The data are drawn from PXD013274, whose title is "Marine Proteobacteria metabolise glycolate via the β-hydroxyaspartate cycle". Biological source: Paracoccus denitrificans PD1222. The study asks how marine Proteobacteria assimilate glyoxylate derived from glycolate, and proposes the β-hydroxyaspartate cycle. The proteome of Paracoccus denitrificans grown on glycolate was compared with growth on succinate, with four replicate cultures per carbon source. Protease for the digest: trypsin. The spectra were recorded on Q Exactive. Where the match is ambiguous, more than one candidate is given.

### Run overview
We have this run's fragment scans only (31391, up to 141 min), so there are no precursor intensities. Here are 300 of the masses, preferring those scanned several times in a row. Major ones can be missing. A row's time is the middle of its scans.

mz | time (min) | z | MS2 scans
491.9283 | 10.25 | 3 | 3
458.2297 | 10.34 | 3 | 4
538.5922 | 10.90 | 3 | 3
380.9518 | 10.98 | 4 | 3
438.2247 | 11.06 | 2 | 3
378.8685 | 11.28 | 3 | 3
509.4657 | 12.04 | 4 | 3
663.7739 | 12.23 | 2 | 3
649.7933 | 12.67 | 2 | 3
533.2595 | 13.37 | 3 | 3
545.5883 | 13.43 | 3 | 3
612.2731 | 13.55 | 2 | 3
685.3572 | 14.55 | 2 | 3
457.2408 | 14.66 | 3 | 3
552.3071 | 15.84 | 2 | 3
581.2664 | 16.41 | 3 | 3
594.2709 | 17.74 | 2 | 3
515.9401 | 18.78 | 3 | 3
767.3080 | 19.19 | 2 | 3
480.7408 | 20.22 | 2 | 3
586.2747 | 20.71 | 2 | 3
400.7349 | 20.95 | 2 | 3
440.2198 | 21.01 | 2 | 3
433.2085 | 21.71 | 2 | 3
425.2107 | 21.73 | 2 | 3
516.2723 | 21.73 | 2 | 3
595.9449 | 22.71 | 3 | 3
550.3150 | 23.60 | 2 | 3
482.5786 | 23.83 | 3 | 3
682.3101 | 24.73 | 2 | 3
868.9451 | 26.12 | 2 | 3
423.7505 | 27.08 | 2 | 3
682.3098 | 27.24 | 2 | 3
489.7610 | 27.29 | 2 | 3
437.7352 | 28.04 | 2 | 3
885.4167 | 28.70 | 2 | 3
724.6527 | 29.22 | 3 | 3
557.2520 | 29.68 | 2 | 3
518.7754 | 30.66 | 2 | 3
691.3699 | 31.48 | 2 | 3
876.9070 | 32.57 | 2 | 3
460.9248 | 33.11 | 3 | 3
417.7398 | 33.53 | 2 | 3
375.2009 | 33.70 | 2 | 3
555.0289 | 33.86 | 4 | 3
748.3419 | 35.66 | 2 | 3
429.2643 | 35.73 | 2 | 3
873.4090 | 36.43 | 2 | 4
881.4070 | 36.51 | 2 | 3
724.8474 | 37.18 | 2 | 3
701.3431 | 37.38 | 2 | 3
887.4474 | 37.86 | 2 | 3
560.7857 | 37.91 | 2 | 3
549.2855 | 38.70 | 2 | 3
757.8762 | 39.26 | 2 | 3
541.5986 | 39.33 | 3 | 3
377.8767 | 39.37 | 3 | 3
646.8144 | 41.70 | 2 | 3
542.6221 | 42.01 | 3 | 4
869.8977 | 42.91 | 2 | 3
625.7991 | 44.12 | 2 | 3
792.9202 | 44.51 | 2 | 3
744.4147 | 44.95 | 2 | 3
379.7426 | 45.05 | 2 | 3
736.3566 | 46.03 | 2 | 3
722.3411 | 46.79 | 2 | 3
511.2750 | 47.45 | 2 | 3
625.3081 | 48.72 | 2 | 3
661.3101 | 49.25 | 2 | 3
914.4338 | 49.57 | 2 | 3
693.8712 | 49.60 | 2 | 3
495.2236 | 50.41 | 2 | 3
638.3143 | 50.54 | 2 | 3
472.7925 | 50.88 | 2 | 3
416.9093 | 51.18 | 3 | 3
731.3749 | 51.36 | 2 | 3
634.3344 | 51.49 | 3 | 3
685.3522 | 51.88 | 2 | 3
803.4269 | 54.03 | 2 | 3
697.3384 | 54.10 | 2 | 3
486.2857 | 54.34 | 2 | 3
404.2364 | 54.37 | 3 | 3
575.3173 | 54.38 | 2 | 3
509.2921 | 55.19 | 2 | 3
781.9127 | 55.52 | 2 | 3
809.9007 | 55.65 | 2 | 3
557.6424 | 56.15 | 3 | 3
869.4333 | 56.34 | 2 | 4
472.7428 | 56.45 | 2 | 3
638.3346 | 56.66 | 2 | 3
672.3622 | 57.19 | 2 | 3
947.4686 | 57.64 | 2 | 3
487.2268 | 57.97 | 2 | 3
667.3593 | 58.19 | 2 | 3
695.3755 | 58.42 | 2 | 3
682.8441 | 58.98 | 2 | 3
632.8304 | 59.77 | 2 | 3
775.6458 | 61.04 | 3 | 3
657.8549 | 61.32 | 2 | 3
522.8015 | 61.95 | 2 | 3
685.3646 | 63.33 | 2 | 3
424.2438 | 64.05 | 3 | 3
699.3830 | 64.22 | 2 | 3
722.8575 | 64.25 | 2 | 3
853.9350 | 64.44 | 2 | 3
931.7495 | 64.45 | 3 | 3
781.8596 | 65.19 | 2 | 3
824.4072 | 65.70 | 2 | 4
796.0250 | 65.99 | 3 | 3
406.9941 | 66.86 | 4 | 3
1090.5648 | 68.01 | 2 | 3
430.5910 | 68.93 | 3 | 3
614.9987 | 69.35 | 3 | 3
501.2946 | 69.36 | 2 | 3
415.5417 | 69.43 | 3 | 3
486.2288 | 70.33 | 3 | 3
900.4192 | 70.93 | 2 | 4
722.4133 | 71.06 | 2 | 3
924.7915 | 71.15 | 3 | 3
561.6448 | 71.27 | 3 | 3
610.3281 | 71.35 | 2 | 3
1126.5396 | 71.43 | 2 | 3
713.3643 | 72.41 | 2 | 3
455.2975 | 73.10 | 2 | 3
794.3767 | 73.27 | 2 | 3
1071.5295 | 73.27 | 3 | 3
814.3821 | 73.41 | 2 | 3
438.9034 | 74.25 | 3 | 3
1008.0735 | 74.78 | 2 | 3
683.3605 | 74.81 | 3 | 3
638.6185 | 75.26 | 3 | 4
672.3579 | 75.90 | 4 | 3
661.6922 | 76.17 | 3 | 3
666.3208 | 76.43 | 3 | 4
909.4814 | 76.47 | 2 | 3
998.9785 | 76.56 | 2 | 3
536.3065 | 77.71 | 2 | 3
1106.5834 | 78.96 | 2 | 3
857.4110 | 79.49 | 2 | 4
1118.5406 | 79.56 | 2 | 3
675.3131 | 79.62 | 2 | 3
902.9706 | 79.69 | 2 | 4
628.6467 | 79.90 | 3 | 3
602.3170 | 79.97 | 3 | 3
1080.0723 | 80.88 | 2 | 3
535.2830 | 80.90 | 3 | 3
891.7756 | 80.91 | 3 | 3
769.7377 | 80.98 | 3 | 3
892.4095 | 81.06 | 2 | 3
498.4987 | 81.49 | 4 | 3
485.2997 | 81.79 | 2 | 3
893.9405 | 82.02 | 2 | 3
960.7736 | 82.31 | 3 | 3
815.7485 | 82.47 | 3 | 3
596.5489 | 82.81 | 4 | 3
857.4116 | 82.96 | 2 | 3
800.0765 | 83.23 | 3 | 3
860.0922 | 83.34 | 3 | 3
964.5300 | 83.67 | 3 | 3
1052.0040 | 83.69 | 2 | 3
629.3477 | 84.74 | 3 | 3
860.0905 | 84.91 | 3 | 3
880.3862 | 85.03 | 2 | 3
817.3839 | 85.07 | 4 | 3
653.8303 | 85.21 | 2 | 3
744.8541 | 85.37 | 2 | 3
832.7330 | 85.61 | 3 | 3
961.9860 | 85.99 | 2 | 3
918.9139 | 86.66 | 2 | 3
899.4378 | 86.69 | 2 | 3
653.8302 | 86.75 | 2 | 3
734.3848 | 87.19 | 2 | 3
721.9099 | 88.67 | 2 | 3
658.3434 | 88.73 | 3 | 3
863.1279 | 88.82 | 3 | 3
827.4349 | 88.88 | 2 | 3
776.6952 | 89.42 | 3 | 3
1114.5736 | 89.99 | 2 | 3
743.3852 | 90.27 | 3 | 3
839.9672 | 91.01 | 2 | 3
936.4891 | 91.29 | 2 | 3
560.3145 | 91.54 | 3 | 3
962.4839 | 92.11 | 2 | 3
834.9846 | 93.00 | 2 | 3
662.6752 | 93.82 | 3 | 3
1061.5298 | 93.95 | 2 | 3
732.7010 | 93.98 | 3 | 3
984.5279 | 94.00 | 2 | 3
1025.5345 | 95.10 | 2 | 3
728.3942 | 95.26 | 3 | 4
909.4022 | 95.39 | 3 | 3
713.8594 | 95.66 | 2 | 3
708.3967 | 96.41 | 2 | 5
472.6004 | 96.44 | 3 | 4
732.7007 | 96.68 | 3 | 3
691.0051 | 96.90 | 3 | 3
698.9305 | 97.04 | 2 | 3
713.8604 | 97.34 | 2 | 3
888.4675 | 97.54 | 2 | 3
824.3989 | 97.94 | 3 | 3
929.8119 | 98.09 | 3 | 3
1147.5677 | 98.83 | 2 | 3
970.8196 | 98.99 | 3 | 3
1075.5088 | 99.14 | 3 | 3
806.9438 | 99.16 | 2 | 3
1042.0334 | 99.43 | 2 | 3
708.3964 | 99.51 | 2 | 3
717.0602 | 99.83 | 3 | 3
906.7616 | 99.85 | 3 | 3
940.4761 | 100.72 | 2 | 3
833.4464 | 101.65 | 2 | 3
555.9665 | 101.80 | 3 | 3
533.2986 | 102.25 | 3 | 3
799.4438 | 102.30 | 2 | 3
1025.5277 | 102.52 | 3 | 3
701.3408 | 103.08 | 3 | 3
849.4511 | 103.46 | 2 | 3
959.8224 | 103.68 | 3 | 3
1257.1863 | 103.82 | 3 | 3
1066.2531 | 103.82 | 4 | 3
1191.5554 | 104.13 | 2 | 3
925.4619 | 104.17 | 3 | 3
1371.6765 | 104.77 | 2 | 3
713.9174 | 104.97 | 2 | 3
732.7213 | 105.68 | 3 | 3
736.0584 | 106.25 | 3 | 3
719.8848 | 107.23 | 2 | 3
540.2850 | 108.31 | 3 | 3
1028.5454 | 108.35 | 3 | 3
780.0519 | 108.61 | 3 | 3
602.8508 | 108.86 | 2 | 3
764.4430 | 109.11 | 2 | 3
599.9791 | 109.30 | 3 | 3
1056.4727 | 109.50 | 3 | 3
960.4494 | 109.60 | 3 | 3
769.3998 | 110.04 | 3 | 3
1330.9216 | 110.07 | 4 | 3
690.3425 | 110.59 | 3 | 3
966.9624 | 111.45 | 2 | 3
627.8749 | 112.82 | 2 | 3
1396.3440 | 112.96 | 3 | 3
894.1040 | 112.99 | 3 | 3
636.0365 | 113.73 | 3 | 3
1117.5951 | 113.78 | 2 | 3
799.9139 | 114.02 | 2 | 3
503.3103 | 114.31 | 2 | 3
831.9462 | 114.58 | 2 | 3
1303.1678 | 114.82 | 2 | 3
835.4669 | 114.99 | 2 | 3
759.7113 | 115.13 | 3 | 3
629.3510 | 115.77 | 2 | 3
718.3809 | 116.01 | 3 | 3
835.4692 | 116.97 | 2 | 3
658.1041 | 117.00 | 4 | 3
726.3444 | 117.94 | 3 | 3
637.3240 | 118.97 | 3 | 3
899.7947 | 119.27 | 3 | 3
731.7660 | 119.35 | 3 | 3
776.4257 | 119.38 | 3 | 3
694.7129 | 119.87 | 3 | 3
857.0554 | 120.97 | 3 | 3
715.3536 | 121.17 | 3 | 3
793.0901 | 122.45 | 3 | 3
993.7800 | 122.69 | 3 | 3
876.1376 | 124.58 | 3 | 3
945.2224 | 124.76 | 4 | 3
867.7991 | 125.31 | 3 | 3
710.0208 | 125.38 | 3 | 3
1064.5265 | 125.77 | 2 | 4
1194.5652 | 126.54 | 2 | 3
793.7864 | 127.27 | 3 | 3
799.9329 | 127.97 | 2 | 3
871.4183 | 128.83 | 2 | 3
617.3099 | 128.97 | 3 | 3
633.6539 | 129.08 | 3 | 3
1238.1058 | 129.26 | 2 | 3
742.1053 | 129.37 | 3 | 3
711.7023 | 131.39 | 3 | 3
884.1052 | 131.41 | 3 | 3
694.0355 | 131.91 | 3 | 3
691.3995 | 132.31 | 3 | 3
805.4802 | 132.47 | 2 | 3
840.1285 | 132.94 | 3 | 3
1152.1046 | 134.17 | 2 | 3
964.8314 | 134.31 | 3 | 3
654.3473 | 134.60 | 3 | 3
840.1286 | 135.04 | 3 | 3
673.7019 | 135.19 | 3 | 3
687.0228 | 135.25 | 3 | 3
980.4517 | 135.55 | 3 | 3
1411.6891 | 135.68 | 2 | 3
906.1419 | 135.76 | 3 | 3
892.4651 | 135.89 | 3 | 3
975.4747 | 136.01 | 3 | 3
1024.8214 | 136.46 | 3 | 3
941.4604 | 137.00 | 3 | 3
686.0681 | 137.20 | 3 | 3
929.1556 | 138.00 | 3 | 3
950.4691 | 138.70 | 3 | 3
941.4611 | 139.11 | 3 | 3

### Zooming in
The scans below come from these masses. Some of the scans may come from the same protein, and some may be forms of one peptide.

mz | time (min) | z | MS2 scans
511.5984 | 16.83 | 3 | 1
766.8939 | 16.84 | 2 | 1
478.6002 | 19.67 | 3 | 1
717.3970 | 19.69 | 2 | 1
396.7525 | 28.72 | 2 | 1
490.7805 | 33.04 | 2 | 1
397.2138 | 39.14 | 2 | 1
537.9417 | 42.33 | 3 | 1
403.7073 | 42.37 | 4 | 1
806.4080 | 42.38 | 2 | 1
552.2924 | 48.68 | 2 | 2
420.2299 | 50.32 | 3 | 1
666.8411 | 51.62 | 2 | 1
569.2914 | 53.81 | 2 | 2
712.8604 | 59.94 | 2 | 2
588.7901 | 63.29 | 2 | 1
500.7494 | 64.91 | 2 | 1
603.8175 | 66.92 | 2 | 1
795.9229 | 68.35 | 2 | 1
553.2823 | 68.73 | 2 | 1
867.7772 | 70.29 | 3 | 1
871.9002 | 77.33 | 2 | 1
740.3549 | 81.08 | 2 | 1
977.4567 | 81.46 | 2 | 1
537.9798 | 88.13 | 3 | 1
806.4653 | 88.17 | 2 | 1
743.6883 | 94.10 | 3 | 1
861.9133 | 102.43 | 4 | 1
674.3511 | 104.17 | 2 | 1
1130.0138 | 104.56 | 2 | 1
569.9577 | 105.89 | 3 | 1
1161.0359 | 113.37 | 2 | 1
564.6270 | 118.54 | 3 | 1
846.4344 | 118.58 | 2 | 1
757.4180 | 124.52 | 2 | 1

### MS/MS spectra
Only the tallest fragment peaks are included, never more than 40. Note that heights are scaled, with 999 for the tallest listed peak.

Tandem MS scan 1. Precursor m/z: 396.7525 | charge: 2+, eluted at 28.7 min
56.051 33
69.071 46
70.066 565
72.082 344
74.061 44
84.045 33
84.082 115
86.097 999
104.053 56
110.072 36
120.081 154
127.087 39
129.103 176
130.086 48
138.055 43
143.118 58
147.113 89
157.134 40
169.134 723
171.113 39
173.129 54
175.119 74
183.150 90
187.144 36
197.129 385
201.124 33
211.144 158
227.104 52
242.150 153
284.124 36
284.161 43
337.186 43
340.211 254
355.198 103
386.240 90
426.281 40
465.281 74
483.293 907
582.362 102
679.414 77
Candidates, best first: {"IPVPPAAK": "99%"}
From: Pyruvate carboxylase (Pden_4144, A1B9L4)
Ion assignments:
  70.066 Imm-P
  72.082 Imm-V
  84.082 Imm-K-17
  86.097 Imm-L/I
  129.103 y1-18
  130.086 y1-17
  147.113 y1
  169.134 internal PV-28
  183.150 a2
  197.129 internal PV
  201.124 y2-17
  211.144 b2
  242.150 y5^2
  337.186 internal PPAA
  340.211 y7^2
  386.240 y4
  483.293 y5
  582.362 y6
  679.414 y7

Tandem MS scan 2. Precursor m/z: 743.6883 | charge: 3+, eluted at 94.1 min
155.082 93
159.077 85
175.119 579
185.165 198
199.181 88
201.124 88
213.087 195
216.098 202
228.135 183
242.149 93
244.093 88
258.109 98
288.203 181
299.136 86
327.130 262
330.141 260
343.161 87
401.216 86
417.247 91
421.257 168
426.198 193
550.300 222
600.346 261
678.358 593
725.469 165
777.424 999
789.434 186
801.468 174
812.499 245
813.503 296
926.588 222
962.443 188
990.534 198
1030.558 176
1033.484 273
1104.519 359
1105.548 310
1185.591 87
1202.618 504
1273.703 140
Candidates, best first: {"ASNGVGYTNYPDNVVQEFVR": "99%"}
From: Pyruvate carboxylase (Pden_4144, A1B9L4)
Ion assignments:
  159.077 b2
  175.119 y1
  213.087 internal PD
  216.098 internal TN
  228.135 internal VQ
  258.109 internal QE
  327.130 internal PDN
  330.141 b4
  421.257 y3
  426.198 internal PDNV
  550.300 y4
  678.358 y5
  777.424 y6
  990.534 y8
  1185.591 y10-17
  1202.618 y10

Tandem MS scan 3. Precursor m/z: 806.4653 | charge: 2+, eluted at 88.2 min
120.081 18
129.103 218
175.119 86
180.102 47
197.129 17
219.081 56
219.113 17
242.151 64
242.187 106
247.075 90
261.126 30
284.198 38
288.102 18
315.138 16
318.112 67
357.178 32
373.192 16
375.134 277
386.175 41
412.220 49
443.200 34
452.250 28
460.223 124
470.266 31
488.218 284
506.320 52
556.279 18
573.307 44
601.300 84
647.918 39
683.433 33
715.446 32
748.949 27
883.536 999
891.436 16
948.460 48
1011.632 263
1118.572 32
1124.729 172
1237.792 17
Candidates, best first: {"DMAGLLKPASAGILVR": "99%"}
From: Pyruvate carboxylase (Pden_4144, A1B9L4)
Ion assignments:
  175.119 y1
  219.081 a2
  242.151 internal AGL
  242.187 internal LK
  247.075 b2
  284.198 internal GLL
  318.112 b3
  373.192 internal MAGL
  375.134 b4
  460.223 a5
  488.218 b5
  506.320 y10^2
  573.307 a6
  601.300 b6
  647.918 y13^2
  683.433 y14^2
  715.446 y7
  748.949 y15^2
  883.536 y9
  1011.632 y10
  1237.792 y12

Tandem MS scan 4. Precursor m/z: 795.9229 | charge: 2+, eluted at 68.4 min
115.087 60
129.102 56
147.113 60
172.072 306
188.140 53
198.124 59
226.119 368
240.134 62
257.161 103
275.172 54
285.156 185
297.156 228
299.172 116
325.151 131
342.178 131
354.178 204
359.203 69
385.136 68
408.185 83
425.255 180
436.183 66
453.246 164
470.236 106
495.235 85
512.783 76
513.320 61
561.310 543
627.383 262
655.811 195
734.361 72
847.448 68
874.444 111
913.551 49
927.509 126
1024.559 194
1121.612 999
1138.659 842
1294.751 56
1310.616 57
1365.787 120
Candidates, best first: {"GNLGQPPGGWPAALQK": "99%"}
From: Pyruvate carboxylase (Pden_4144, A1B9L4)
Ion assignments:
  129.102 y1-18
  147.113 y1
  172.072 b2
  198.124 internal QP-28
  226.119 internal QP
  240.134 internal PAA
  257.161 a3
  275.172 y2
  285.156 b3
  299.172 internal LGQ
  325.151 b4-17
  342.178 b4
  470.236 b5
  495.235 internal PPGGW
  512.783 y10^2
  561.310 y11^2
  627.383 y6
  927.509 y9
  1024.559 y10
  1121.612 y11

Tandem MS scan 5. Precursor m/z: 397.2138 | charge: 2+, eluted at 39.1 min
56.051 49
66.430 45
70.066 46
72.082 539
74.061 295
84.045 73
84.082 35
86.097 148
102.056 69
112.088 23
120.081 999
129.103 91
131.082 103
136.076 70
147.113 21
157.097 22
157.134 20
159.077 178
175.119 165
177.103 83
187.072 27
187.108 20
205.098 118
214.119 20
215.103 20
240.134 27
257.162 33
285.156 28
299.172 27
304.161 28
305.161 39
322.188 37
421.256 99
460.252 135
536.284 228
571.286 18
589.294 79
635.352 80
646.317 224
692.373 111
Candidates, best first: {"TGVDVFR": "99%"}
From: Pyruvate carboxylase (Pden_4144, A1B9L4)
Ion assignments:
  72.082 Imm-V
  74.061 a1
  112.088 Imm-R-17
  120.081 Imm-F
  129.103 internal GV-28
  131.082 a2
  157.097 internal GV
  159.077 b2
  175.119 y1
  187.108 internal VD-28
  215.103 internal VD
  240.134 b3-18
  305.161 y2-17
  322.188 y2
  421.256 y3
  536.284 y4
  635.352 y5
  692.373 y6

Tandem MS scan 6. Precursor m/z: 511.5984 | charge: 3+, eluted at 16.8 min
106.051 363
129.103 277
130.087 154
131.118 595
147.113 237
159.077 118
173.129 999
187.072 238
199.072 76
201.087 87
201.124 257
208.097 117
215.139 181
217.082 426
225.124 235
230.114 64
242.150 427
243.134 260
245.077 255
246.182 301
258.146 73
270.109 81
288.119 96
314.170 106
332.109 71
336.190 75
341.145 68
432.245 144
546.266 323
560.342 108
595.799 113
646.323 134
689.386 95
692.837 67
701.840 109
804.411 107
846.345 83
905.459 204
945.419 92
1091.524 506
Candidates, best first: {"LQTVGETDEKGEVK": "99%"}
From: Pyruvate carboxylase (Pden_4144, A1B9L4)
Ion assignments:
  129.103 y1-18
  130.087 y1-17
  147.113 y1
  225.124 b2-17
  242.150 b2
  246.182 y2
  258.146 internal TVG
  270.109 internal GET-18
  288.119 internal GET
  336.190 y6-18^2
  432.245 y4
  546.266 y10^2
  560.342 y5
  595.799 y11^2
  646.323 y12^2
  689.386 y6
  701.840 y13-17^2
  804.411 y7
  905.459 y8
  1091.524 y10

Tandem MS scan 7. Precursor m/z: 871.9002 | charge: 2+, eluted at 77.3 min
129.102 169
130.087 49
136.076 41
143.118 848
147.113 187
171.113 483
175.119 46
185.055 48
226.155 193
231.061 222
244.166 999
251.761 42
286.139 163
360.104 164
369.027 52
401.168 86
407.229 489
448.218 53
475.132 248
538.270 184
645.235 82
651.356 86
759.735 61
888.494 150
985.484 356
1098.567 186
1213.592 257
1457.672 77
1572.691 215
Candidates, best first: {"AVDDEDLNGYLMYPK": "99%"}
From: Pyruvate carboxylase (Pden_4144, A1B9L4)
Ion assignments:
  129.102 y1-18
  130.087 y1-17
  136.076 Imm-Y
  143.118 a2
  147.113 y1
  171.113 b2
  226.155 y2-18
  231.061 internal DD
  244.166 y2
  286.139 b3
  360.104 internal DDE
  401.168 b4
  407.229 y3
  448.218 internal LNGY
  475.132 internal DDED
  538.270 y4
  645.235 b6
  651.356 y5
  985.484 y8
  1098.567 y9
  1213.592 y10
  1457.672 y12
  1572.691 y13

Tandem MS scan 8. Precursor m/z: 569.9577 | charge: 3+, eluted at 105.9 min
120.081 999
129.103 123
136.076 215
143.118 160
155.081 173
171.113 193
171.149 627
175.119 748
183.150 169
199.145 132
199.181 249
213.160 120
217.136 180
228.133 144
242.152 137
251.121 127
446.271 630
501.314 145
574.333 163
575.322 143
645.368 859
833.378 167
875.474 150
Candidates, best first: {"VVGDMALM(ox)MVAQGLTR": "50%", "VVGDM(ox)ALMMVAQGLTR": "35%"}
The fragments leave the site open.
From: Pyruvate carboxylase (Pden_4144, A1B9L4)
Ion assignments, taking the likeliest candidate:
  143.118 internal VA-28
  171.113 internal VA
  171.149 a2
  175.119 y1
  199.145 b2
  446.271 y4
  574.333 y5
  645.368 y6
  833.378 b8
  875.474 y8

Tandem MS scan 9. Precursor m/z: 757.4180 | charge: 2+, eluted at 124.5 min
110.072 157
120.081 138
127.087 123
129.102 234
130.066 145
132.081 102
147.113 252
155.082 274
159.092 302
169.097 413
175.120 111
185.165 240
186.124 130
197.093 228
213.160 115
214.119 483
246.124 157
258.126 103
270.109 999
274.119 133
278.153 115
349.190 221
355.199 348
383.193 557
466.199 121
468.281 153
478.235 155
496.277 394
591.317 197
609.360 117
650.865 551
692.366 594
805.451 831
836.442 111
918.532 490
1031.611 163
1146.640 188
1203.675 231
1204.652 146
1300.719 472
Candidates, best first: {"VNPGDLLLTIEAMK": "99%"}
From: Pyruvate carboxylase (Pden_4144, A1B9L4)
Ion assignments:
  127.087 internal PG-28
  129.102 y1-18
  147.113 y1
  155.082 internal PG
  186.124 a2
  197.093 b2-17
  214.119 b2
  270.109 internal PGD
  278.153 y2
  349.190 y3
  383.193 internal PGDL
  466.199 b5-17
  478.235 y4
  496.277 internal PGDLL
  591.317 y5
  609.360 internal PGDLLL
  650.865 y12^2
  692.366 y6
  805.451 y7
  918.532 y8
  1031.611 y9
  1146.640 y10
  1203.675 y11
  1300.719 y12

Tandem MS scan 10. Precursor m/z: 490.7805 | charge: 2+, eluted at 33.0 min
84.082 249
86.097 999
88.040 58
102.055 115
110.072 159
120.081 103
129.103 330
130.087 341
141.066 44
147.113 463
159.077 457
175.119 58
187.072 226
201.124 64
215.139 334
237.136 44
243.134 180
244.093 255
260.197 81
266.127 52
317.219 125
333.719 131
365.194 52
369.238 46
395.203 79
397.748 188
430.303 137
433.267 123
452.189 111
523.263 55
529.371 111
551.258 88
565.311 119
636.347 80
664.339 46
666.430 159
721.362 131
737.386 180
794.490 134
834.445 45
Candidates, best first: {"DAGAHVLGLK": "99%"}
From: Pyruvate carboxylase (Pden_4144, A1B9L4)
Ion assignments:
  84.082 Imm-K-17
  86.097 Imm-L/I
  88.040 a1
  110.072 Imm-H
  129.103 y1-18
  130.087 y1-17
  147.113 y1
  159.077 a2
  187.072 b2
  237.136 internal HV
  244.093 b3
  260.197 y2
  266.127 internal GAH
  317.219 y3
  333.719 y6^2
  365.194 internal GAHV
  369.238 y7^2
  397.748 y8^2
  430.303 y4
  433.267 y9^2
  452.189 b5
  523.263 a6
  529.371 y5
  551.258 b6
  636.347 a7
  664.339 b7
  666.430 y6
  721.362 b8
  794.490 y8
  834.445 b9

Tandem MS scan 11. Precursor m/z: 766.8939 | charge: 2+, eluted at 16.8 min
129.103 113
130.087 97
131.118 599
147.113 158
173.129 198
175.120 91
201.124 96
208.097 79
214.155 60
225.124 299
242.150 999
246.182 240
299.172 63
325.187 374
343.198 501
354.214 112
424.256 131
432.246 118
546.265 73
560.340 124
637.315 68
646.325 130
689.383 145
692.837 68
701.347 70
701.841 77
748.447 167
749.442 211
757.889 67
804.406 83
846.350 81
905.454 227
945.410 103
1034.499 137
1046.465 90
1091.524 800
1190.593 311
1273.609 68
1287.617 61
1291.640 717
The same neutral mass as scan 6, at another charge and at about the same time. Recurring here: scan 6's y4, y5, y6, y7, y8, y10, y10^2 and y12^2.
Candidates, best first: {"LQTVGETDEKGEVK": "99%"}
From: Pyruvate carboxylase (Pden_4144, A1B9L4)
Ion assignments:
  129.103 y1-18
  130.087 y1-17
  147.113 y1
  173.129 internal TV-28
  201.124 internal TV
  214.155 a2
  225.124 b2-17
  242.150 b2
  246.182 y2
  325.187 b3-18
  343.198 b3
  424.256 b4-18
  432.246 y4
  546.265 y10^2
  560.340 y5
  637.315 y12-18^2
  646.325 y12^2
  689.383 y6
  701.347 y13-18^2
  701.841 y13-17^2
  757.889 precursor-18^2
  804.406 y7
  905.454 y8
  1034.499 y9
  1091.524 y10
  1190.593 y11
  1287.617 b12
  1291.640 y12

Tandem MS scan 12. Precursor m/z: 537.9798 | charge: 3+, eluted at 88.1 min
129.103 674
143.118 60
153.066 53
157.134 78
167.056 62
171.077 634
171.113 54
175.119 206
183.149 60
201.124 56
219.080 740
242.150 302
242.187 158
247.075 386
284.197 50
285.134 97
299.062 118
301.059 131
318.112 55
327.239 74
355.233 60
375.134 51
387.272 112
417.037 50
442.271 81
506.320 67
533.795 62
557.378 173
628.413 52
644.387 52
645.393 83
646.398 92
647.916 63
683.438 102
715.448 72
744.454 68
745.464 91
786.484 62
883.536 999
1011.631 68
Same neutral mass as scan 3, in a different charge state and at about the same time. Shared peaks include scan 3's b4, y1, y7, y9, y10, y10^2, y13^2 and y14^2.
Candidates, best first: {"DMAGLLKPASAGILVR": "99%"}
From: Pyruvate carboxylase (Pden_4144, A1B9L4)
Ion assignments:
  143.118 internal GL-28
  171.113 internal GL
  175.119 y1
  219.080 a2
  242.150 internal AGL
  242.187 internal LK
  247.075 b2
  284.197 internal GLL
  318.112 b3
  355.233 internal AGLL
  375.134 b4
  387.272 y3
  442.271 y9^2
  506.320 y10^2
  557.378 y5
  628.413 y6
  647.916 y13^2
  683.438 y14^2
  715.448 y7
  786.484 y8
  883.536 y9
  1011.631 y10

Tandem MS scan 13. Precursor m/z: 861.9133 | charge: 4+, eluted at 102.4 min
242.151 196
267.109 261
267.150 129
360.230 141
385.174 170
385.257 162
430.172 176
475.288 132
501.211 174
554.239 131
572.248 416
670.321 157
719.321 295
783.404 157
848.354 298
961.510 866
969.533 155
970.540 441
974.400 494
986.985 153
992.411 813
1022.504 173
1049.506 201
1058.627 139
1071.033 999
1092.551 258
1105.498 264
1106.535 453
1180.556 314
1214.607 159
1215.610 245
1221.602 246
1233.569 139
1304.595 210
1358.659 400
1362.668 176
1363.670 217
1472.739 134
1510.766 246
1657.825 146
Candidates, best first: {"EHYAAFESGLQAPASEVWLHEMPGGQFTNLK": "98%"}
From: Pyruvate carboxylase (Pden_4144, A1B9L4)
Ion assignments:
  242.151 internal LQ
  267.109 b2
  385.174 internal PASE
  430.172 b3
  475.288 y4
  501.211 b4
  554.239 b5-18
  572.248 b5
  670.321 internal PASEVW
  719.321 b6
  848.354 b7
  961.510 y9
  974.400 b9-18
  986.985 y17^2
  992.411 b9
  1022.504 y18^2
  1071.033 y19^2
  1092.551 y10
  1105.498 b10
  1106.535 y20^2
  1221.602 y11
  1233.569 b11
  1304.595 b12
  1358.659 y12
  1363.670 y25^2
  1472.739 y27^2
  1657.825 y14

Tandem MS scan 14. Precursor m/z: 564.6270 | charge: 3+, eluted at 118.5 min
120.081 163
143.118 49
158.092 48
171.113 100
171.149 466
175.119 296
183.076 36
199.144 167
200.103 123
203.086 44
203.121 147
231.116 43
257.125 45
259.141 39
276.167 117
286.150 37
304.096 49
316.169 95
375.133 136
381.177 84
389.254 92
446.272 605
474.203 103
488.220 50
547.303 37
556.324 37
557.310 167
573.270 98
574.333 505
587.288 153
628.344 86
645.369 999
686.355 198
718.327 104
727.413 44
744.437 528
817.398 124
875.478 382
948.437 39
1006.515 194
Candidates, best first: {"VVGDMALMMVAQGLTR": "99%"}
From: Pyruvate carboxylase (Pden_4144, A1B9L4)
Ion assignments:
  143.118 internal VA-28
  158.092 y1-17
  171.113 internal VA
  171.149 a2
  175.119 y1
  199.144 b2
  200.103 internal AQ
  203.086 internal MA
  203.121 internal MV-28
  231.116 internal MV
  257.125 internal AQG
  259.141 y2-17
  276.167 y2
  304.096 internal GDM
  316.169 internal MAL
  375.133 internal GDMA
  389.254 y3
  446.272 y4
  556.324 y5-18
  557.310 y5-17
  573.270 b6
  574.333 y5
  628.344 y6-17
  645.369 y6
  686.355 b7
  727.413 y7-17
  744.437 y7
  817.398 b8
  875.478 y8
  948.437 b9
  1006.515 y9

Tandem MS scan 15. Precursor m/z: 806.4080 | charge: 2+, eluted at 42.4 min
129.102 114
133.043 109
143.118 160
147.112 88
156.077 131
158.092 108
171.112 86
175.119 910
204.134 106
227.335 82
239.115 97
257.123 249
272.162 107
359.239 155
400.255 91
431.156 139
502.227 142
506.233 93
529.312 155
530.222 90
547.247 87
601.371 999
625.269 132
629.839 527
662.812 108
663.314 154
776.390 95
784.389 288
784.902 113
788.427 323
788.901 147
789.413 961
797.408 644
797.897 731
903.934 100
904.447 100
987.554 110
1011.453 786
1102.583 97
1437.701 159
Candidates, best first: {"HTDRDTGLDIEAIR": "99%"}
From: Pyruvate carboxylase (Pden_4144, A1B9L4)
Ion assignments:
  143.118 internal GL-28
  158.092 y1-17
  171.112 internal GL
  175.119 y1
  239.115 b2
  272.162 internal TGL
  359.239 y3
  506.233 b9^2
  601.371 y5
  625.269 b5
  629.839 y11^2
  662.812 b12^2
  663.314 b12^2 isotope
  797.408 precursor-18^2
  797.897 precursor-17^2
  987.554 y9
  1011.453 b9
  1102.583 y10
  1437.701 b13

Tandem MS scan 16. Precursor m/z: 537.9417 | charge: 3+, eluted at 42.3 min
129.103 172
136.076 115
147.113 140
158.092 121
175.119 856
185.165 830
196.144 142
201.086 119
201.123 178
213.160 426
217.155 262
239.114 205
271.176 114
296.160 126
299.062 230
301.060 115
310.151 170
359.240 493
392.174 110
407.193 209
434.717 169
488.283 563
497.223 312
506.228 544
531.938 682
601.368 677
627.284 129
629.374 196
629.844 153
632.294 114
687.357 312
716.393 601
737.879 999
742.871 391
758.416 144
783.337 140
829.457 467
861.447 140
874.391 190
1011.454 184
The same neutral mass as scan 15, in a different charge state and at about the same time. Recurring here: scan 15's b2, b9, b9^2, y1, y3, y5 and y11^2.
Candidates, best first: {"HTDRDTGLDIEAIR": "99%"}
From: Pyruvate carboxylase (Pden_4144, A1B9L4)
Ion assignments:
  158.092 y1-17
  175.119 y1
  201.086 internal EA
  239.114 b2
  271.176 y2-17
  359.240 y3
  392.174 b7^2
  488.283 y4
  497.223 b9-18^2
  506.228 b9^2
  531.938 precursor-18^3
  601.368 y5
  629.844 y11^2
  687.357 y12^2
  716.393 y6
  737.879 y13^2
  783.337 b7
  1011.454 b9

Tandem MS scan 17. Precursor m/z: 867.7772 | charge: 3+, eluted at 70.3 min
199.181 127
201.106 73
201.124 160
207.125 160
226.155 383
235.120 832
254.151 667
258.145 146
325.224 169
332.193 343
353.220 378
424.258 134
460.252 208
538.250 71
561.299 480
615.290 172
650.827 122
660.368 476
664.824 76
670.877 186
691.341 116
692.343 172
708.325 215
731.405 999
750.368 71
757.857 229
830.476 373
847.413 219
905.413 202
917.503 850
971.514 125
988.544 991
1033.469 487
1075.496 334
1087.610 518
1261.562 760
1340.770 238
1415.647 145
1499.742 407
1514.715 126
Candidates, best first: {"ADPANEGHLGAPMPGVVASVAVTQGQK": "99%"}
From: Pyruvate carboxylase (Pden_4144, A1B9L4)
Ion assignments:
  201.124 internal VT
  254.151 internal PGV
  258.145 y2-17
  332.193 y3
  353.220 internal PGVV
  424.258 internal PGVVA
  460.252 y4
  561.299 y5
  660.368 y6
  670.877 y14^2
  708.325 b15^2
  731.405 y7
  757.857 b16^2
  830.476 y8
  905.413 b9
  917.503 y9
  971.514 y10-17
  988.544 y10
  1033.469 b11
  1087.610 y11
  1261.562 b13
  1415.647 b15
  1514.715 b16

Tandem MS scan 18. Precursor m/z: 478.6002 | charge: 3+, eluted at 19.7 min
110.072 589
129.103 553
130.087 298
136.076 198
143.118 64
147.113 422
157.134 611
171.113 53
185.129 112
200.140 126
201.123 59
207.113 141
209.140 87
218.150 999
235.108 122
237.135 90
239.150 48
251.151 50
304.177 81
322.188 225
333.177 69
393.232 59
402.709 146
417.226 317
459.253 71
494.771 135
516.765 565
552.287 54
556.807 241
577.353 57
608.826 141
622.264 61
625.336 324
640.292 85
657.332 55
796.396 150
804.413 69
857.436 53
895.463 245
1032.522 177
Candidates, best first: {"ALHVRPGEQIDAK": "99%"}
From: Pyruvate carboxylase (Pden_4144, A1B9L4)
Ion assignments:
  110.072 Imm-H
  129.103 y1-18
  130.087 y1-17
  147.113 y1
  157.134 a2
  185.129 b2
  200.140 y2-18
  201.123 y2-17
  209.140 internal HV-28
  218.150 y2
  237.135 internal HV
  251.151 internal LH
  304.177 b3-18
  322.188 b3
  333.177 y3
  417.226 y11^3
  494.771 b9^2
  556.807 y10^2
  577.353 b5
  608.826 b11^2
  625.336 y11^2
  640.292 internal PGEQID
  857.436 y8

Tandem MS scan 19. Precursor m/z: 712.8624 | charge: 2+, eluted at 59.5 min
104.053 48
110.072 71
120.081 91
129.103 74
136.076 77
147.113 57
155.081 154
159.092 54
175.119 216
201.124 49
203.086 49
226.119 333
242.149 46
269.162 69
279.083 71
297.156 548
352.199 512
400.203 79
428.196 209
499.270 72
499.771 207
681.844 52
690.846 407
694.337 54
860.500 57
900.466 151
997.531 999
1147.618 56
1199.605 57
Candidates, best first: {"PGAAMPPVDIEATR": "90%"}
From: Pyruvate carboxylase (Pden_4144, A1B9L4)
Ion assignments:
  104.053 Imm-M
  155.081 b2
  175.119 y1
  203.086 internal AM
  226.119 b3
  269.162 a4
  297.156 b4
  400.203 a5
  428.196 b5
  499.270 y9^2
  997.531 y9
  1199.605 y11

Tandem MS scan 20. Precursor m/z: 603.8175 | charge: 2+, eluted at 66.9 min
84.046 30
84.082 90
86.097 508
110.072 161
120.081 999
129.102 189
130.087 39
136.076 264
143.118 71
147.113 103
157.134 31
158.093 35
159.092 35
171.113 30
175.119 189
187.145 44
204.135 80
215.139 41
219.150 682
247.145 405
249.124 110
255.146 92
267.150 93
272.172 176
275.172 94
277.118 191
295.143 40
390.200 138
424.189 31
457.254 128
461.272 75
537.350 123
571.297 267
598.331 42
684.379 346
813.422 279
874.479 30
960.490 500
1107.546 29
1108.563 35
Candidates, best first: {"VFFELNGQPR": "99%"}
From: Pyruvate carboxylase (Pden_4144, A1B9L4)
Ion assignments:
  84.046 Imm-E-18
  86.097 Imm-L/I
  120.081 Imm-F
  158.093 y1-17
  175.119 y1
  219.150 a2
  247.145 b2
  249.124 internal FE-28
  255.146 y2-17
  267.150 internal FF-28
  272.172 y2
  277.118 internal FE
  295.143 internal FF
  390.200 internal FEL
  424.189 internal FFE
  457.254 y4
  571.297 y5
  684.379 y6
  813.422 y7
  960.490 y8

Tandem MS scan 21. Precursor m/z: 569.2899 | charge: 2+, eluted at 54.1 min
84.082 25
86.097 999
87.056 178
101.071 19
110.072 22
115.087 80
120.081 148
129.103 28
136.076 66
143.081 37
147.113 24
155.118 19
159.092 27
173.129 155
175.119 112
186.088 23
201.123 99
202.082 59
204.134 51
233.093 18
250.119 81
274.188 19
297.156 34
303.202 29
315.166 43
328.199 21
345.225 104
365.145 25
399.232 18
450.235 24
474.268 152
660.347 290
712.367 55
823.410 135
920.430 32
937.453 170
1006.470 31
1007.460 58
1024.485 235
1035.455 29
Candidates, best first: {"ISNYWEAVR": "99%"}
From: Pyruvate carboxylase (Pden_4144, A1B9L4)
Ion assignments:
  86.097 Imm-L/I
  87.056 Imm-N
  136.076 Imm-Y
  159.092 Imm-W
  173.129 a2
  175.119 y1
  201.123 b2
  202.082 internal SN
  274.188 y2
  297.156 b3-18
  315.166 b3
  328.199 y3-17
  345.225 y3
  365.145 internal SNY
  474.268 y4
  660.347 y5
  823.410 y6
  920.430 y7-17
  937.453 y7
  1006.470 y8-18
  1007.460 y8-17
  1024.485 y8

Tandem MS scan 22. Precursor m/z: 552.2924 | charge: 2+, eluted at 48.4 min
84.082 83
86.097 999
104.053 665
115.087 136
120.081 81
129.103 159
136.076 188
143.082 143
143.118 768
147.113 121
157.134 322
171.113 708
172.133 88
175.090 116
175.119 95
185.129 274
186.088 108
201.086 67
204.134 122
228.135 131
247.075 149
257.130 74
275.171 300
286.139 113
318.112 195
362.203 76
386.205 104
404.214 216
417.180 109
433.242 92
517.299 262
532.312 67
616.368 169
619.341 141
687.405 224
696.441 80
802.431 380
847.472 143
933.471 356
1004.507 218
Candidates, best first: {"VAMDAVIEAGK": "99%"}
From: Pyruvate carboxylase (Pden_4144, A1B9L4)
Ion assignments:
  84.082 Imm-K-17
  86.097 Imm-L/I
  104.053 Imm-M
  129.103 y1-18
  143.118 a2
  147.113 y1
  171.113 b2
  201.086 internal EA
  204.134 y2
  247.075 internal MD
  275.171 y3
  286.139 internal DAV
  318.112 internal AMD
  386.205 y4-18
  404.214 y4
  417.180 b4
  517.299 y5
  616.368 y6
  687.405 y7
  802.431 y8
  933.471 y9
  1004.507 y10
Looks chimeric with: AALNLSVAGASK [z=2] - b2 143.082, y4 362.203, y5 433.242, y6 532.312, y7 619.341

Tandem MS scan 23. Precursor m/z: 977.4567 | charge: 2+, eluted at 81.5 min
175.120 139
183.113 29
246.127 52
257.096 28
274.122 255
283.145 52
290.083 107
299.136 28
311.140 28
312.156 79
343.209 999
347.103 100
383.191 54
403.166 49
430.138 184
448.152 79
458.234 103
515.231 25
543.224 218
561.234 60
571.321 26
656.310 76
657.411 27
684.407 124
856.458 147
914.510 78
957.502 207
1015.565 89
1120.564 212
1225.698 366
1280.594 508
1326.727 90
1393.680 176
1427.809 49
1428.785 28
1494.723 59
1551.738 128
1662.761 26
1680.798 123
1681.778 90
Candidates, best first: {"IC(cam)EGTIC(cam)YTGDLLDPAR": "99%"}
From: Pyruvate carboxylase (Pden_4144, A1B9L4)
Ion assignments:
  175.120 y1
  246.127 a2
  274.122 b2
  290.083 internal C(cam)E
  343.209 y3
  347.103 internal C(cam)EG
  403.166 b3
  448.152 internal C(cam)EGT
  458.234 y4
  543.224 b5-18
  561.234 b5
  571.321 y5
  656.310 b6-18
  684.407 y6
  856.458 y8
  957.502 y9
  1120.564 y10
  1280.594 y11
  1393.680 y12
  1494.723 y13
  1551.738 y14
  1680.798 y15

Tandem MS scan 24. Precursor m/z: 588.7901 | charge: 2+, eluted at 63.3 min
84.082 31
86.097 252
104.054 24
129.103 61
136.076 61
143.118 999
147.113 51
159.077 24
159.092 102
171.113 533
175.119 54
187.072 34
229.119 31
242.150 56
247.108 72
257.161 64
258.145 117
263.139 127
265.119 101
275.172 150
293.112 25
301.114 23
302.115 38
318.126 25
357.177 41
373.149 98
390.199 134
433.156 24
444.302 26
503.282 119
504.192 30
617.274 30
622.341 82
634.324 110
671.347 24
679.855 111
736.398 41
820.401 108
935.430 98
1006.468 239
Candidates, best first: {"AVADWMLDQK": "99%"}
From: Pyruvate carboxylase (Pden_4144, A1B9L4)
Ion assignments:
  84.082 Imm-K-17
  86.097 Imm-L/I
  104.054 Imm-M
  129.103 y1-18
  143.118 a2
  147.113 y1
  159.077 internal AD-28
  159.092 Imm-W
  171.113 b2
  187.072 internal AD
  229.119 internal LD
  242.150 b3
  257.161 y2-18
  258.145 y2-17
  275.172 y2
  302.115 internal DW
  318.126 internal WM
  357.177 b4
  373.149 internal ADW
  390.199 y3
  433.156 internal DWM
  503.282 y4
  504.192 internal ADWM
  634.324 y5
  820.401 y6
  935.430 y7
  1006.468 y8

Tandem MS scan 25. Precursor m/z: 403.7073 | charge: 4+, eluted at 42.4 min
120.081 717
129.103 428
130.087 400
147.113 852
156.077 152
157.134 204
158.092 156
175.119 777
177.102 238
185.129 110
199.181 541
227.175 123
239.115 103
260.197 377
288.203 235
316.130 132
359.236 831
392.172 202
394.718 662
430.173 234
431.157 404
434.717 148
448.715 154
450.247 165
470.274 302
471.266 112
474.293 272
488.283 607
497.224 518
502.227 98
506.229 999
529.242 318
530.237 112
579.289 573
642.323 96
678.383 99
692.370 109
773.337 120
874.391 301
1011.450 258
The same neutral mass as scan 15, in a different charge state and at about the same time. Shared peaks include that scan's b2, b9, b9^2, y1 and y3.
Candidates, best first: {"HTDRDTGLDIEAIR": "99%"}
From: Pyruvate carboxylase (Pden_4144, A1B9L4)
Ion assignments:
  158.092 y1-17
  175.119 y1
  239.115 b2
  288.203 y2
  359.236 y3
  392.172 b7^2
  448.715 b8^2
  470.274 y4-18
  488.283 y4
  497.224 b9-18^2
  506.229 b9^2
  1011.450 b9

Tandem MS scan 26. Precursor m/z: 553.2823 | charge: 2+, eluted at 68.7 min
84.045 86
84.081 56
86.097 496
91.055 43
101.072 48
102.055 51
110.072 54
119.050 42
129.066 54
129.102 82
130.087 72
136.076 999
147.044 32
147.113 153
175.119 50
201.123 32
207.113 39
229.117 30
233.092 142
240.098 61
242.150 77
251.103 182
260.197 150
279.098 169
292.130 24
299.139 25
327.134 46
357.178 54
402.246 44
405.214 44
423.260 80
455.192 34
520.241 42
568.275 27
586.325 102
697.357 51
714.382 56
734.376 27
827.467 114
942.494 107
Candidates, best first: {"YDLQYYLK": "99%"}
From: Pyruvate carboxylase (Pden_4144, A1B9L4)
Ion assignments:
  84.045 Imm-Q-17
  84.081 Imm-K-17
  86.097 Imm-L/I
  101.072 Imm-Q
  129.102 y1-18
  130.087 y1-17
  136.076 Imm-Y
  147.113 y1
  201.123 internal DL-28
  229.117 internal DL
  242.150 internal LQ
  251.103 a2
  260.197 y2
  279.098 b2
  292.130 internal QY
  299.139 internal YY-28
  327.134 internal YY
  357.178 internal DLQ
  405.214 internal LQY
  423.260 y3
  455.192 internal QYY
  520.241 b4
  568.275 internal LQYY
  586.325 y4
  697.357 y5-17
  714.382 y5
  827.467 y6
  942.494 y7

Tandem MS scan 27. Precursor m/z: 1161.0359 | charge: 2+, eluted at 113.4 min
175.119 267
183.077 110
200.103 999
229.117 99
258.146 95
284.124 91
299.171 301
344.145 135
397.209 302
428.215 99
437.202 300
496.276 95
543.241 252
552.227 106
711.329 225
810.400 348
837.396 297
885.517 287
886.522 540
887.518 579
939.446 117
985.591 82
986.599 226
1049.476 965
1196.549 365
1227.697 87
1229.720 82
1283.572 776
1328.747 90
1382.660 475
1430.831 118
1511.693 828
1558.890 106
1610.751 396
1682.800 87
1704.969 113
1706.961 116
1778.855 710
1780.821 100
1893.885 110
Candidates, best first: {"AQVEDPAVEVSFPDSVVDMMR": "90%"}
From: Pyruvate carboxylase (Pden_4144, A1B9L4)
Ion assignments:
  175.119 y1
  183.077 b2-17
  200.103 b2
  229.117 internal VE
  284.124 internal DPA
  299.171 b3
  344.145 internal VED
  397.209 internal PAVE
  428.215 b4
  437.202 y3
  496.276 internal PAVEV
  543.241 b5
  552.227 y4
  711.329 b7
  810.400 b8
  837.396 y7
  939.446 b9
  1049.476 y9
  1196.549 y10
  1283.572 y11
  1382.660 y12
  1511.693 y13
  1610.751 y14
  1778.855 y16
  1893.885 y17

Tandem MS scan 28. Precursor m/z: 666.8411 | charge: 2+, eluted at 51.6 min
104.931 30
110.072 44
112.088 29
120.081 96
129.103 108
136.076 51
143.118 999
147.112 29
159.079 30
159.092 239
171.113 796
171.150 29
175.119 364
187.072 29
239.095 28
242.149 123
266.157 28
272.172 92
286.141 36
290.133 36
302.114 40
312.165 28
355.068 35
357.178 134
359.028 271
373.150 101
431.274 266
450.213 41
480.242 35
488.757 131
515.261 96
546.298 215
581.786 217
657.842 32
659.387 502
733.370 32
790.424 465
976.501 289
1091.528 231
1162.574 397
Compared with scan 24, this peptide measures about 156.10 Da heavier. Shared peaks include that scan's b2, b3 and b4. Moved by the same mass: that scan's y2 to 431.274 (y3 here), y3 to 546.298 (y4 here), y4 to 659.387 (y5 here), y5 to 790.424 (y6 here), y6 to 976.501 (y7 here).
Candidates, best first: {"AVADWMLDQKR": "99%"}
From: Pyruvate carboxylase (Pden_4144, A1B9L4)
Ion assignments:
  112.088 Imm-R-17
  143.118 a2
  159.092 Imm-W
  171.113 b2
  175.119 y1
  187.072 internal AD
  242.149 b3
  286.141 internal VAD
  302.114 internal DW
  357.178 b4
  373.150 internal ADW
  431.274 y3
  480.242 y7-17^2
  488.757 y7^2
  546.298 y4
  581.786 y9^2
  657.842 precursor-18^2
  659.387 y5
  790.424 y6
  976.501 y7
  1091.528 y8
  1162.574 y9

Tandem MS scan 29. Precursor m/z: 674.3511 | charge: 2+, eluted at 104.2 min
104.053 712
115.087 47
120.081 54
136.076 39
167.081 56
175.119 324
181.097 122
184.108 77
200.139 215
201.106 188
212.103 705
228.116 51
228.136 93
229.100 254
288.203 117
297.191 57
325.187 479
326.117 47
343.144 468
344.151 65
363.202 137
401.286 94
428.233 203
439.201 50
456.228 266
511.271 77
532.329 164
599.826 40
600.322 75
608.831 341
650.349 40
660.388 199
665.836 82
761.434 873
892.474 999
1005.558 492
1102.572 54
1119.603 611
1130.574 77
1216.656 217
Candidates, best first: {"MPNLMTQMLLR": "99%"}
From: Pyruvate carboxylase (Pden_4144, A1B9L4)
Ion assignments:
  104.053 Imm-M
  175.119 y1
  184.108 internal PN-28
  200.139 internal NL-28
  201.106 a2
  212.103 internal PN
  228.136 internal NL
  229.100 b2
  288.203 y2
  325.187 internal PNL
  326.117 b3-17
  343.144 b3
  401.286 y3
  428.233 a4
  439.201 b4-17
  456.228 b4
  532.329 y4
  599.826 y10-18^2
  600.322 y10-17^2
  608.831 y10^2
  660.388 y5
  665.836 precursor-17^2
  761.434 y6
  892.474 y7
  1005.558 y8
  1102.572 y9-17
  1119.603 y9
  1216.656 y10

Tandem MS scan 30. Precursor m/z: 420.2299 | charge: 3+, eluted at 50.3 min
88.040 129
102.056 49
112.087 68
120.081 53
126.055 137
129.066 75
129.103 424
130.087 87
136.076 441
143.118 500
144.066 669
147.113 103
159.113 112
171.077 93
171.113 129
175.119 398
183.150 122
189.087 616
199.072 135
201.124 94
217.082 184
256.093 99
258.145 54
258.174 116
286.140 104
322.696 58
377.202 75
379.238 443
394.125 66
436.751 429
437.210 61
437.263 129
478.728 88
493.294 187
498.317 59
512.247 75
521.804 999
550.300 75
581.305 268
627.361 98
Candidates, best first: {"DTGLDIEAIRR": "99%"}
From: Pyruvate carboxylase (Pden_4144, A1B9L4)
Ion assignments:
  88.040 a1
  102.056 Imm-E
  112.087 Imm-R-17
  143.118 internal GL-28
  171.113 internal GL
  175.119 y1
  189.087 a2
  199.072 b2-18
  217.082 b2
  256.093 b3-18
  258.174 y4^2
  286.140 internal GLD
  322.696 y5^2
  379.238 y6^2
  436.751 y7^2
  493.294 y8^2
  498.317 y4-17
  521.804 y9^2
  627.361 y5-17

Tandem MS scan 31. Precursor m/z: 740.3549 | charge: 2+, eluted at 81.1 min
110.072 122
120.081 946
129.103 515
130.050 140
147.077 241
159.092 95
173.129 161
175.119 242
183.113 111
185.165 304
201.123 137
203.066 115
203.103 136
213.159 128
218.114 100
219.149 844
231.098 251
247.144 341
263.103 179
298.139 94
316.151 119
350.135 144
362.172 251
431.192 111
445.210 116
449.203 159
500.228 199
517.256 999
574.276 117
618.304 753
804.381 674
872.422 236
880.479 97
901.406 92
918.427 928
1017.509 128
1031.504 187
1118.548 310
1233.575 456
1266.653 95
Candidates, best first: {"VFDSLNWTPNMR": "99%"}
From: Pyruvate carboxylase (Pden_4144, A1B9L4)
Ion assignments:
  120.081 Imm-F
  159.092 Imm-W
  173.129 internal SL-28
  175.119 y1
  183.113 internal SL-18
  201.123 internal SL
  203.066 internal DS
  219.149 a2
  247.144 b2
  263.103 internal FD
  298.139 internal DSL-18
  316.151 internal DSL
  350.135 internal FDS
  362.172 b3
  431.192 b4-18
  449.203 b4
  500.228 y4-17
  517.256 y4
  618.304 y5
  804.381 y6
  901.406 y7-17
  918.427 y7
  1031.504 y8
  1118.548 y9
  1233.575 y10

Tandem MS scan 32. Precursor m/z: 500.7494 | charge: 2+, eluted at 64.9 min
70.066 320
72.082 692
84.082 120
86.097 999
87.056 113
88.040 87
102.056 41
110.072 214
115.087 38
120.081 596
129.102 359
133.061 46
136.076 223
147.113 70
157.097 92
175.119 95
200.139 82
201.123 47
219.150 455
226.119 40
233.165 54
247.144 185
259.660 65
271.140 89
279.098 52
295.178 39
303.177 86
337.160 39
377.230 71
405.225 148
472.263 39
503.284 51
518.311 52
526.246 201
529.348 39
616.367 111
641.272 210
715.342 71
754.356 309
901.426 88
Candidates, best first: {"VFLDYMGR": "99%"}
From: Pyruvate carboxylase (Pden_4144, A1B9L4)
Ion assignments:
  72.082 Imm-V
  86.097 Imm-L/I
  88.040 Imm-D
  120.081 Imm-F
  136.076 Imm-Y
  175.119 y1
  219.150 a2
  247.144 b2
  279.098 internal DY
  526.246 y4
  641.272 y5
  754.356 y6
  901.426 y7

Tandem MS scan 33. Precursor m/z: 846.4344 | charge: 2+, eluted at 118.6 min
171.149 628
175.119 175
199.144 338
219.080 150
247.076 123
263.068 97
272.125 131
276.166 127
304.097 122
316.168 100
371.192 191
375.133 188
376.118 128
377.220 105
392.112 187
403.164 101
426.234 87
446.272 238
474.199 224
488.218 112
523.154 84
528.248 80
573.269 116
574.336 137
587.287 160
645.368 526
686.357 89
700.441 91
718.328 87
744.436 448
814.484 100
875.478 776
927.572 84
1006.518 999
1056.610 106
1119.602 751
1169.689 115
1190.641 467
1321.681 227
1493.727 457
Same neutral mass as scan 14, at another charge and at about the same time. The peaks in common include scan 14's y1, y2, y4, y5, y6, y7, y8 and y9.
Candidates, best first: {"VVGDMALMMVAQGLTR": "99%"}
From: Pyruvate carboxylase (Pden_4144, A1B9L4)
Ion assignments:
  171.149 a2
  175.119 y1
  199.144 b2
  219.080 internal DM-28
  247.076 internal DM
  272.125 internal VGD
  276.166 y2
  304.097 internal GDM
  316.168 internal MAL
  371.192 b4
  375.133 internal GDMA
  403.164 internal VGDM
  446.272 y4
  573.269 b6
  574.336 y5
  645.368 y6
  686.357 b7
  744.436 y7
  875.478 y8
  1006.518 y9
  1119.602 y10
  1190.641 y11
  1321.681 y12
  1493.727 y14

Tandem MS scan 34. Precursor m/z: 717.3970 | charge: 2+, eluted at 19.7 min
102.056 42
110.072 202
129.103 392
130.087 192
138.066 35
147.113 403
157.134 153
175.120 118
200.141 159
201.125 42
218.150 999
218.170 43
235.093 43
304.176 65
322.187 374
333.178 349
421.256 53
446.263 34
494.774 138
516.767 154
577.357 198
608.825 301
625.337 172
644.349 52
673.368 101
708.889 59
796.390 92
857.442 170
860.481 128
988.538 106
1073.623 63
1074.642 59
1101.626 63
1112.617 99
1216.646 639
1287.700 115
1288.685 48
The same neutral mass as scan 18, in a different charge state and at about the same time. Recurring here: scan 18's b5, b9^2, b11^2, y1, y2, y3, y8 and y11^2.
Candidates, best first: {"ALHVRPGEQIDAK": "99%"}
From: Pyruvate carboxylase (Pden_4144, A1B9L4)
Ion assignments:
  102.056 Imm-E
  110.072 Imm-H
  129.103 y1-18
  130.087 y1-17
  147.113 y1
  157.134 a2
  200.141 y2-18
  201.125 y2-17
  218.150 y2
  304.176 b3-18
  322.187 b3
  333.178 y3
  421.256 b4
  446.263 y4
  494.774 b9^2
  577.357 b5
  608.825 b11^2
  625.337 y11^2
  644.349 b12^2
  673.368 y12-17^2
  708.889 precursor-17^2
  857.442 y8
  860.481 b8
  988.538 b9
  1073.623 a10
  1101.626 b10
  1112.617 y10
  1216.646 b11
  1287.700 b12

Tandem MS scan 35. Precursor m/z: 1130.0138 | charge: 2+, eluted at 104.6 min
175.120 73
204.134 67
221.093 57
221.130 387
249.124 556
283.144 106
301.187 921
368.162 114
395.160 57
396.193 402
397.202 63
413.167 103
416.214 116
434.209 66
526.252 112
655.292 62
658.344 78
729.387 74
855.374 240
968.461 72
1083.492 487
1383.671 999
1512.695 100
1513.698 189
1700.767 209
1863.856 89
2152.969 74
Candidates, best first: {"TFFYGMEPGEEIEAEIDPGK": "99%"}
From: Pyruvate carboxylase (Pden_4144, A1B9L4)
Ion assignments:
  204.134 y2
  221.093 internal YG
  221.130 a2
  249.124 b2
  301.187 y3
  368.162 internal FYG
  396.193 b3
  413.167 internal EPGE
  416.214 y4
  526.252 internal PGEEI
  655.292 internal PGEEIE
  658.344 y6
  729.387 y7
  1383.671 y13
  1512.695 y14
  1700.767 y16
  1863.856 y17

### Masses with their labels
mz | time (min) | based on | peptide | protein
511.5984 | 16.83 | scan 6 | LQTVGETDEKGEVK | Pyruvate carboxylase (A1B9L4)
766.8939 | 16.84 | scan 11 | LQTVGETDEKGEVK | Pyruvate carboxylase (A1B9L4)
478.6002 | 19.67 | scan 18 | ALHVRPGEQIDAK | Pyruvate carboxylase (A1B9L4)
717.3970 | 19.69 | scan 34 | ALHVRPGEQIDAK | Pyruvate carboxylase (A1B9L4)
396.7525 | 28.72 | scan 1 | IPVPPAAK | Pyruvate carboxylase (A1B9L4)
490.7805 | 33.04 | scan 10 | DAGAHVLGLK | Pyruvate carboxylase (A1B9L4)
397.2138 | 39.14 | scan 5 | TGVDVFR | Pyruvate carboxylase (A1B9L4)
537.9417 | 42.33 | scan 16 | HTDRDTGLDIEAIR | Pyruvate carboxylase (A1B9L4)
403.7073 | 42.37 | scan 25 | HTDRDTGLDIEAIR | Pyruvate carboxylase (A1B9L4)
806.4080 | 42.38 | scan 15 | HTDRDTGLDIEAIR | Pyruvate carboxylase (A1B9L4)
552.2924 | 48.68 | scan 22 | VAMDAVIEAGK | Pyruvate carboxylase (A1B9L4)
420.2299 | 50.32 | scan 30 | DTGLDIEAIRR | Pyruvate carboxylase (A1B9L4)
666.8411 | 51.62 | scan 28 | AVADWMLDQKR | Pyruvate carboxylase (A1B9L4)
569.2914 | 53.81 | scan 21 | ISNYWEAVR | Pyruvate carboxylase (A1B9L4)
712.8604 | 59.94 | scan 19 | PGAAMPPVDIEATR | Pyruvate carboxylase (A1B9L4)
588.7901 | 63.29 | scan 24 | AVADWMLDQK | Pyruvate carboxylase (A1B9L4)
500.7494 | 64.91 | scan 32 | VFLDYMGR | Pyruvate carboxylase (A1B9L4)
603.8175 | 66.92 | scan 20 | VFFELNGQPR | Pyruvate carboxylase (A1B9L4)
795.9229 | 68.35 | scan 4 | GNLGQPPGGWPAALQK | Pyruvate carboxylase (A1B9L4)
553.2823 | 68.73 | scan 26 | YDLQYYLK | Pyruvate carboxylase (A1B9L4)
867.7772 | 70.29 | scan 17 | ADPANEGHLGAPMPGVVASVAVTQGQK | Pyruvate carboxylase (A1B9L4)
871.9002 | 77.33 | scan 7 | AVDDEDLNGYLMYPK | Pyruvate carboxylase (A1B9L4)
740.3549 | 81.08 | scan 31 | VFDSLNWTPNMR | Pyruvate carboxylase (A1B9L4)
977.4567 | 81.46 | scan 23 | IC(cam)EGTIC(cam)YTGDLLDPAR | Pyruvate carboxylase (A1B9L4)
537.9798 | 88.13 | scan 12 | DMAGLLKPASAGILVR | Pyruvate carboxylase (A1B9L4)
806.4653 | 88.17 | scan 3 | DMAGLLKPASAGILVR | Pyruvate carboxylase (A1B9L4)
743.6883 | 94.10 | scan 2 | ASNGVGYTNYPDNVVQEFVR | Pyruvate carboxylase (A1B9L4)
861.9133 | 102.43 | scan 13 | EHYAAFESGLQAPASEVWLHEMPGGQFTNLK | Pyruvate carboxylase (A1B9L4)
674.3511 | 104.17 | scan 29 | MPNLMTQMLLR | Pyruvate carboxylase (A1B9L4)
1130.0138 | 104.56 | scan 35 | TFFYGMEPGEEIEAEIDPGK | Pyruvate carboxylase (A1B9L4)
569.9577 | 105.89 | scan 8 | VVGDMALM(ox)MVAQGLTR (site uncertain) | Pyruvate carboxylase (A1B9L4)
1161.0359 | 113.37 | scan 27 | AQVEDPAVEVSFPDSVVDMMR | Pyruvate carboxylase (A1B9L4)
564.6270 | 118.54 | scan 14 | VVGDMALMMVAQGLTR | Pyruvate carboxylase (A1B9L4)
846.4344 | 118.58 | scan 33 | VVGDMALMMVAQGLTR | Pyruvate carboxylase (A1B9L4)
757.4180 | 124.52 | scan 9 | VNPGDLLLTIEAMK | Pyruvate carboxylase (A1B9L4)

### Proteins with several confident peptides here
- Scans 1, 2, 3, 4, 5, 6, 7, 8, 9, 10, 11, 12, 13, 14, 15, 16, 17, 18, 19, 20, 21, 22, 23, 24, 25, 26, 27, 28, 29, 30, 31, 32, 33, 34 and 35: 28 peptides of Pyruvate carboxylase (Pden_4144, A1B9L4). These scans cover residues 495-502, 520-530, 602-632, 637-683, 686-693, 700-725, 786-840, 878-930, 943-956, 967-989, 1003-1022, 1028-1051, 1070-1110 and 1125-1137 of its 1144 residues.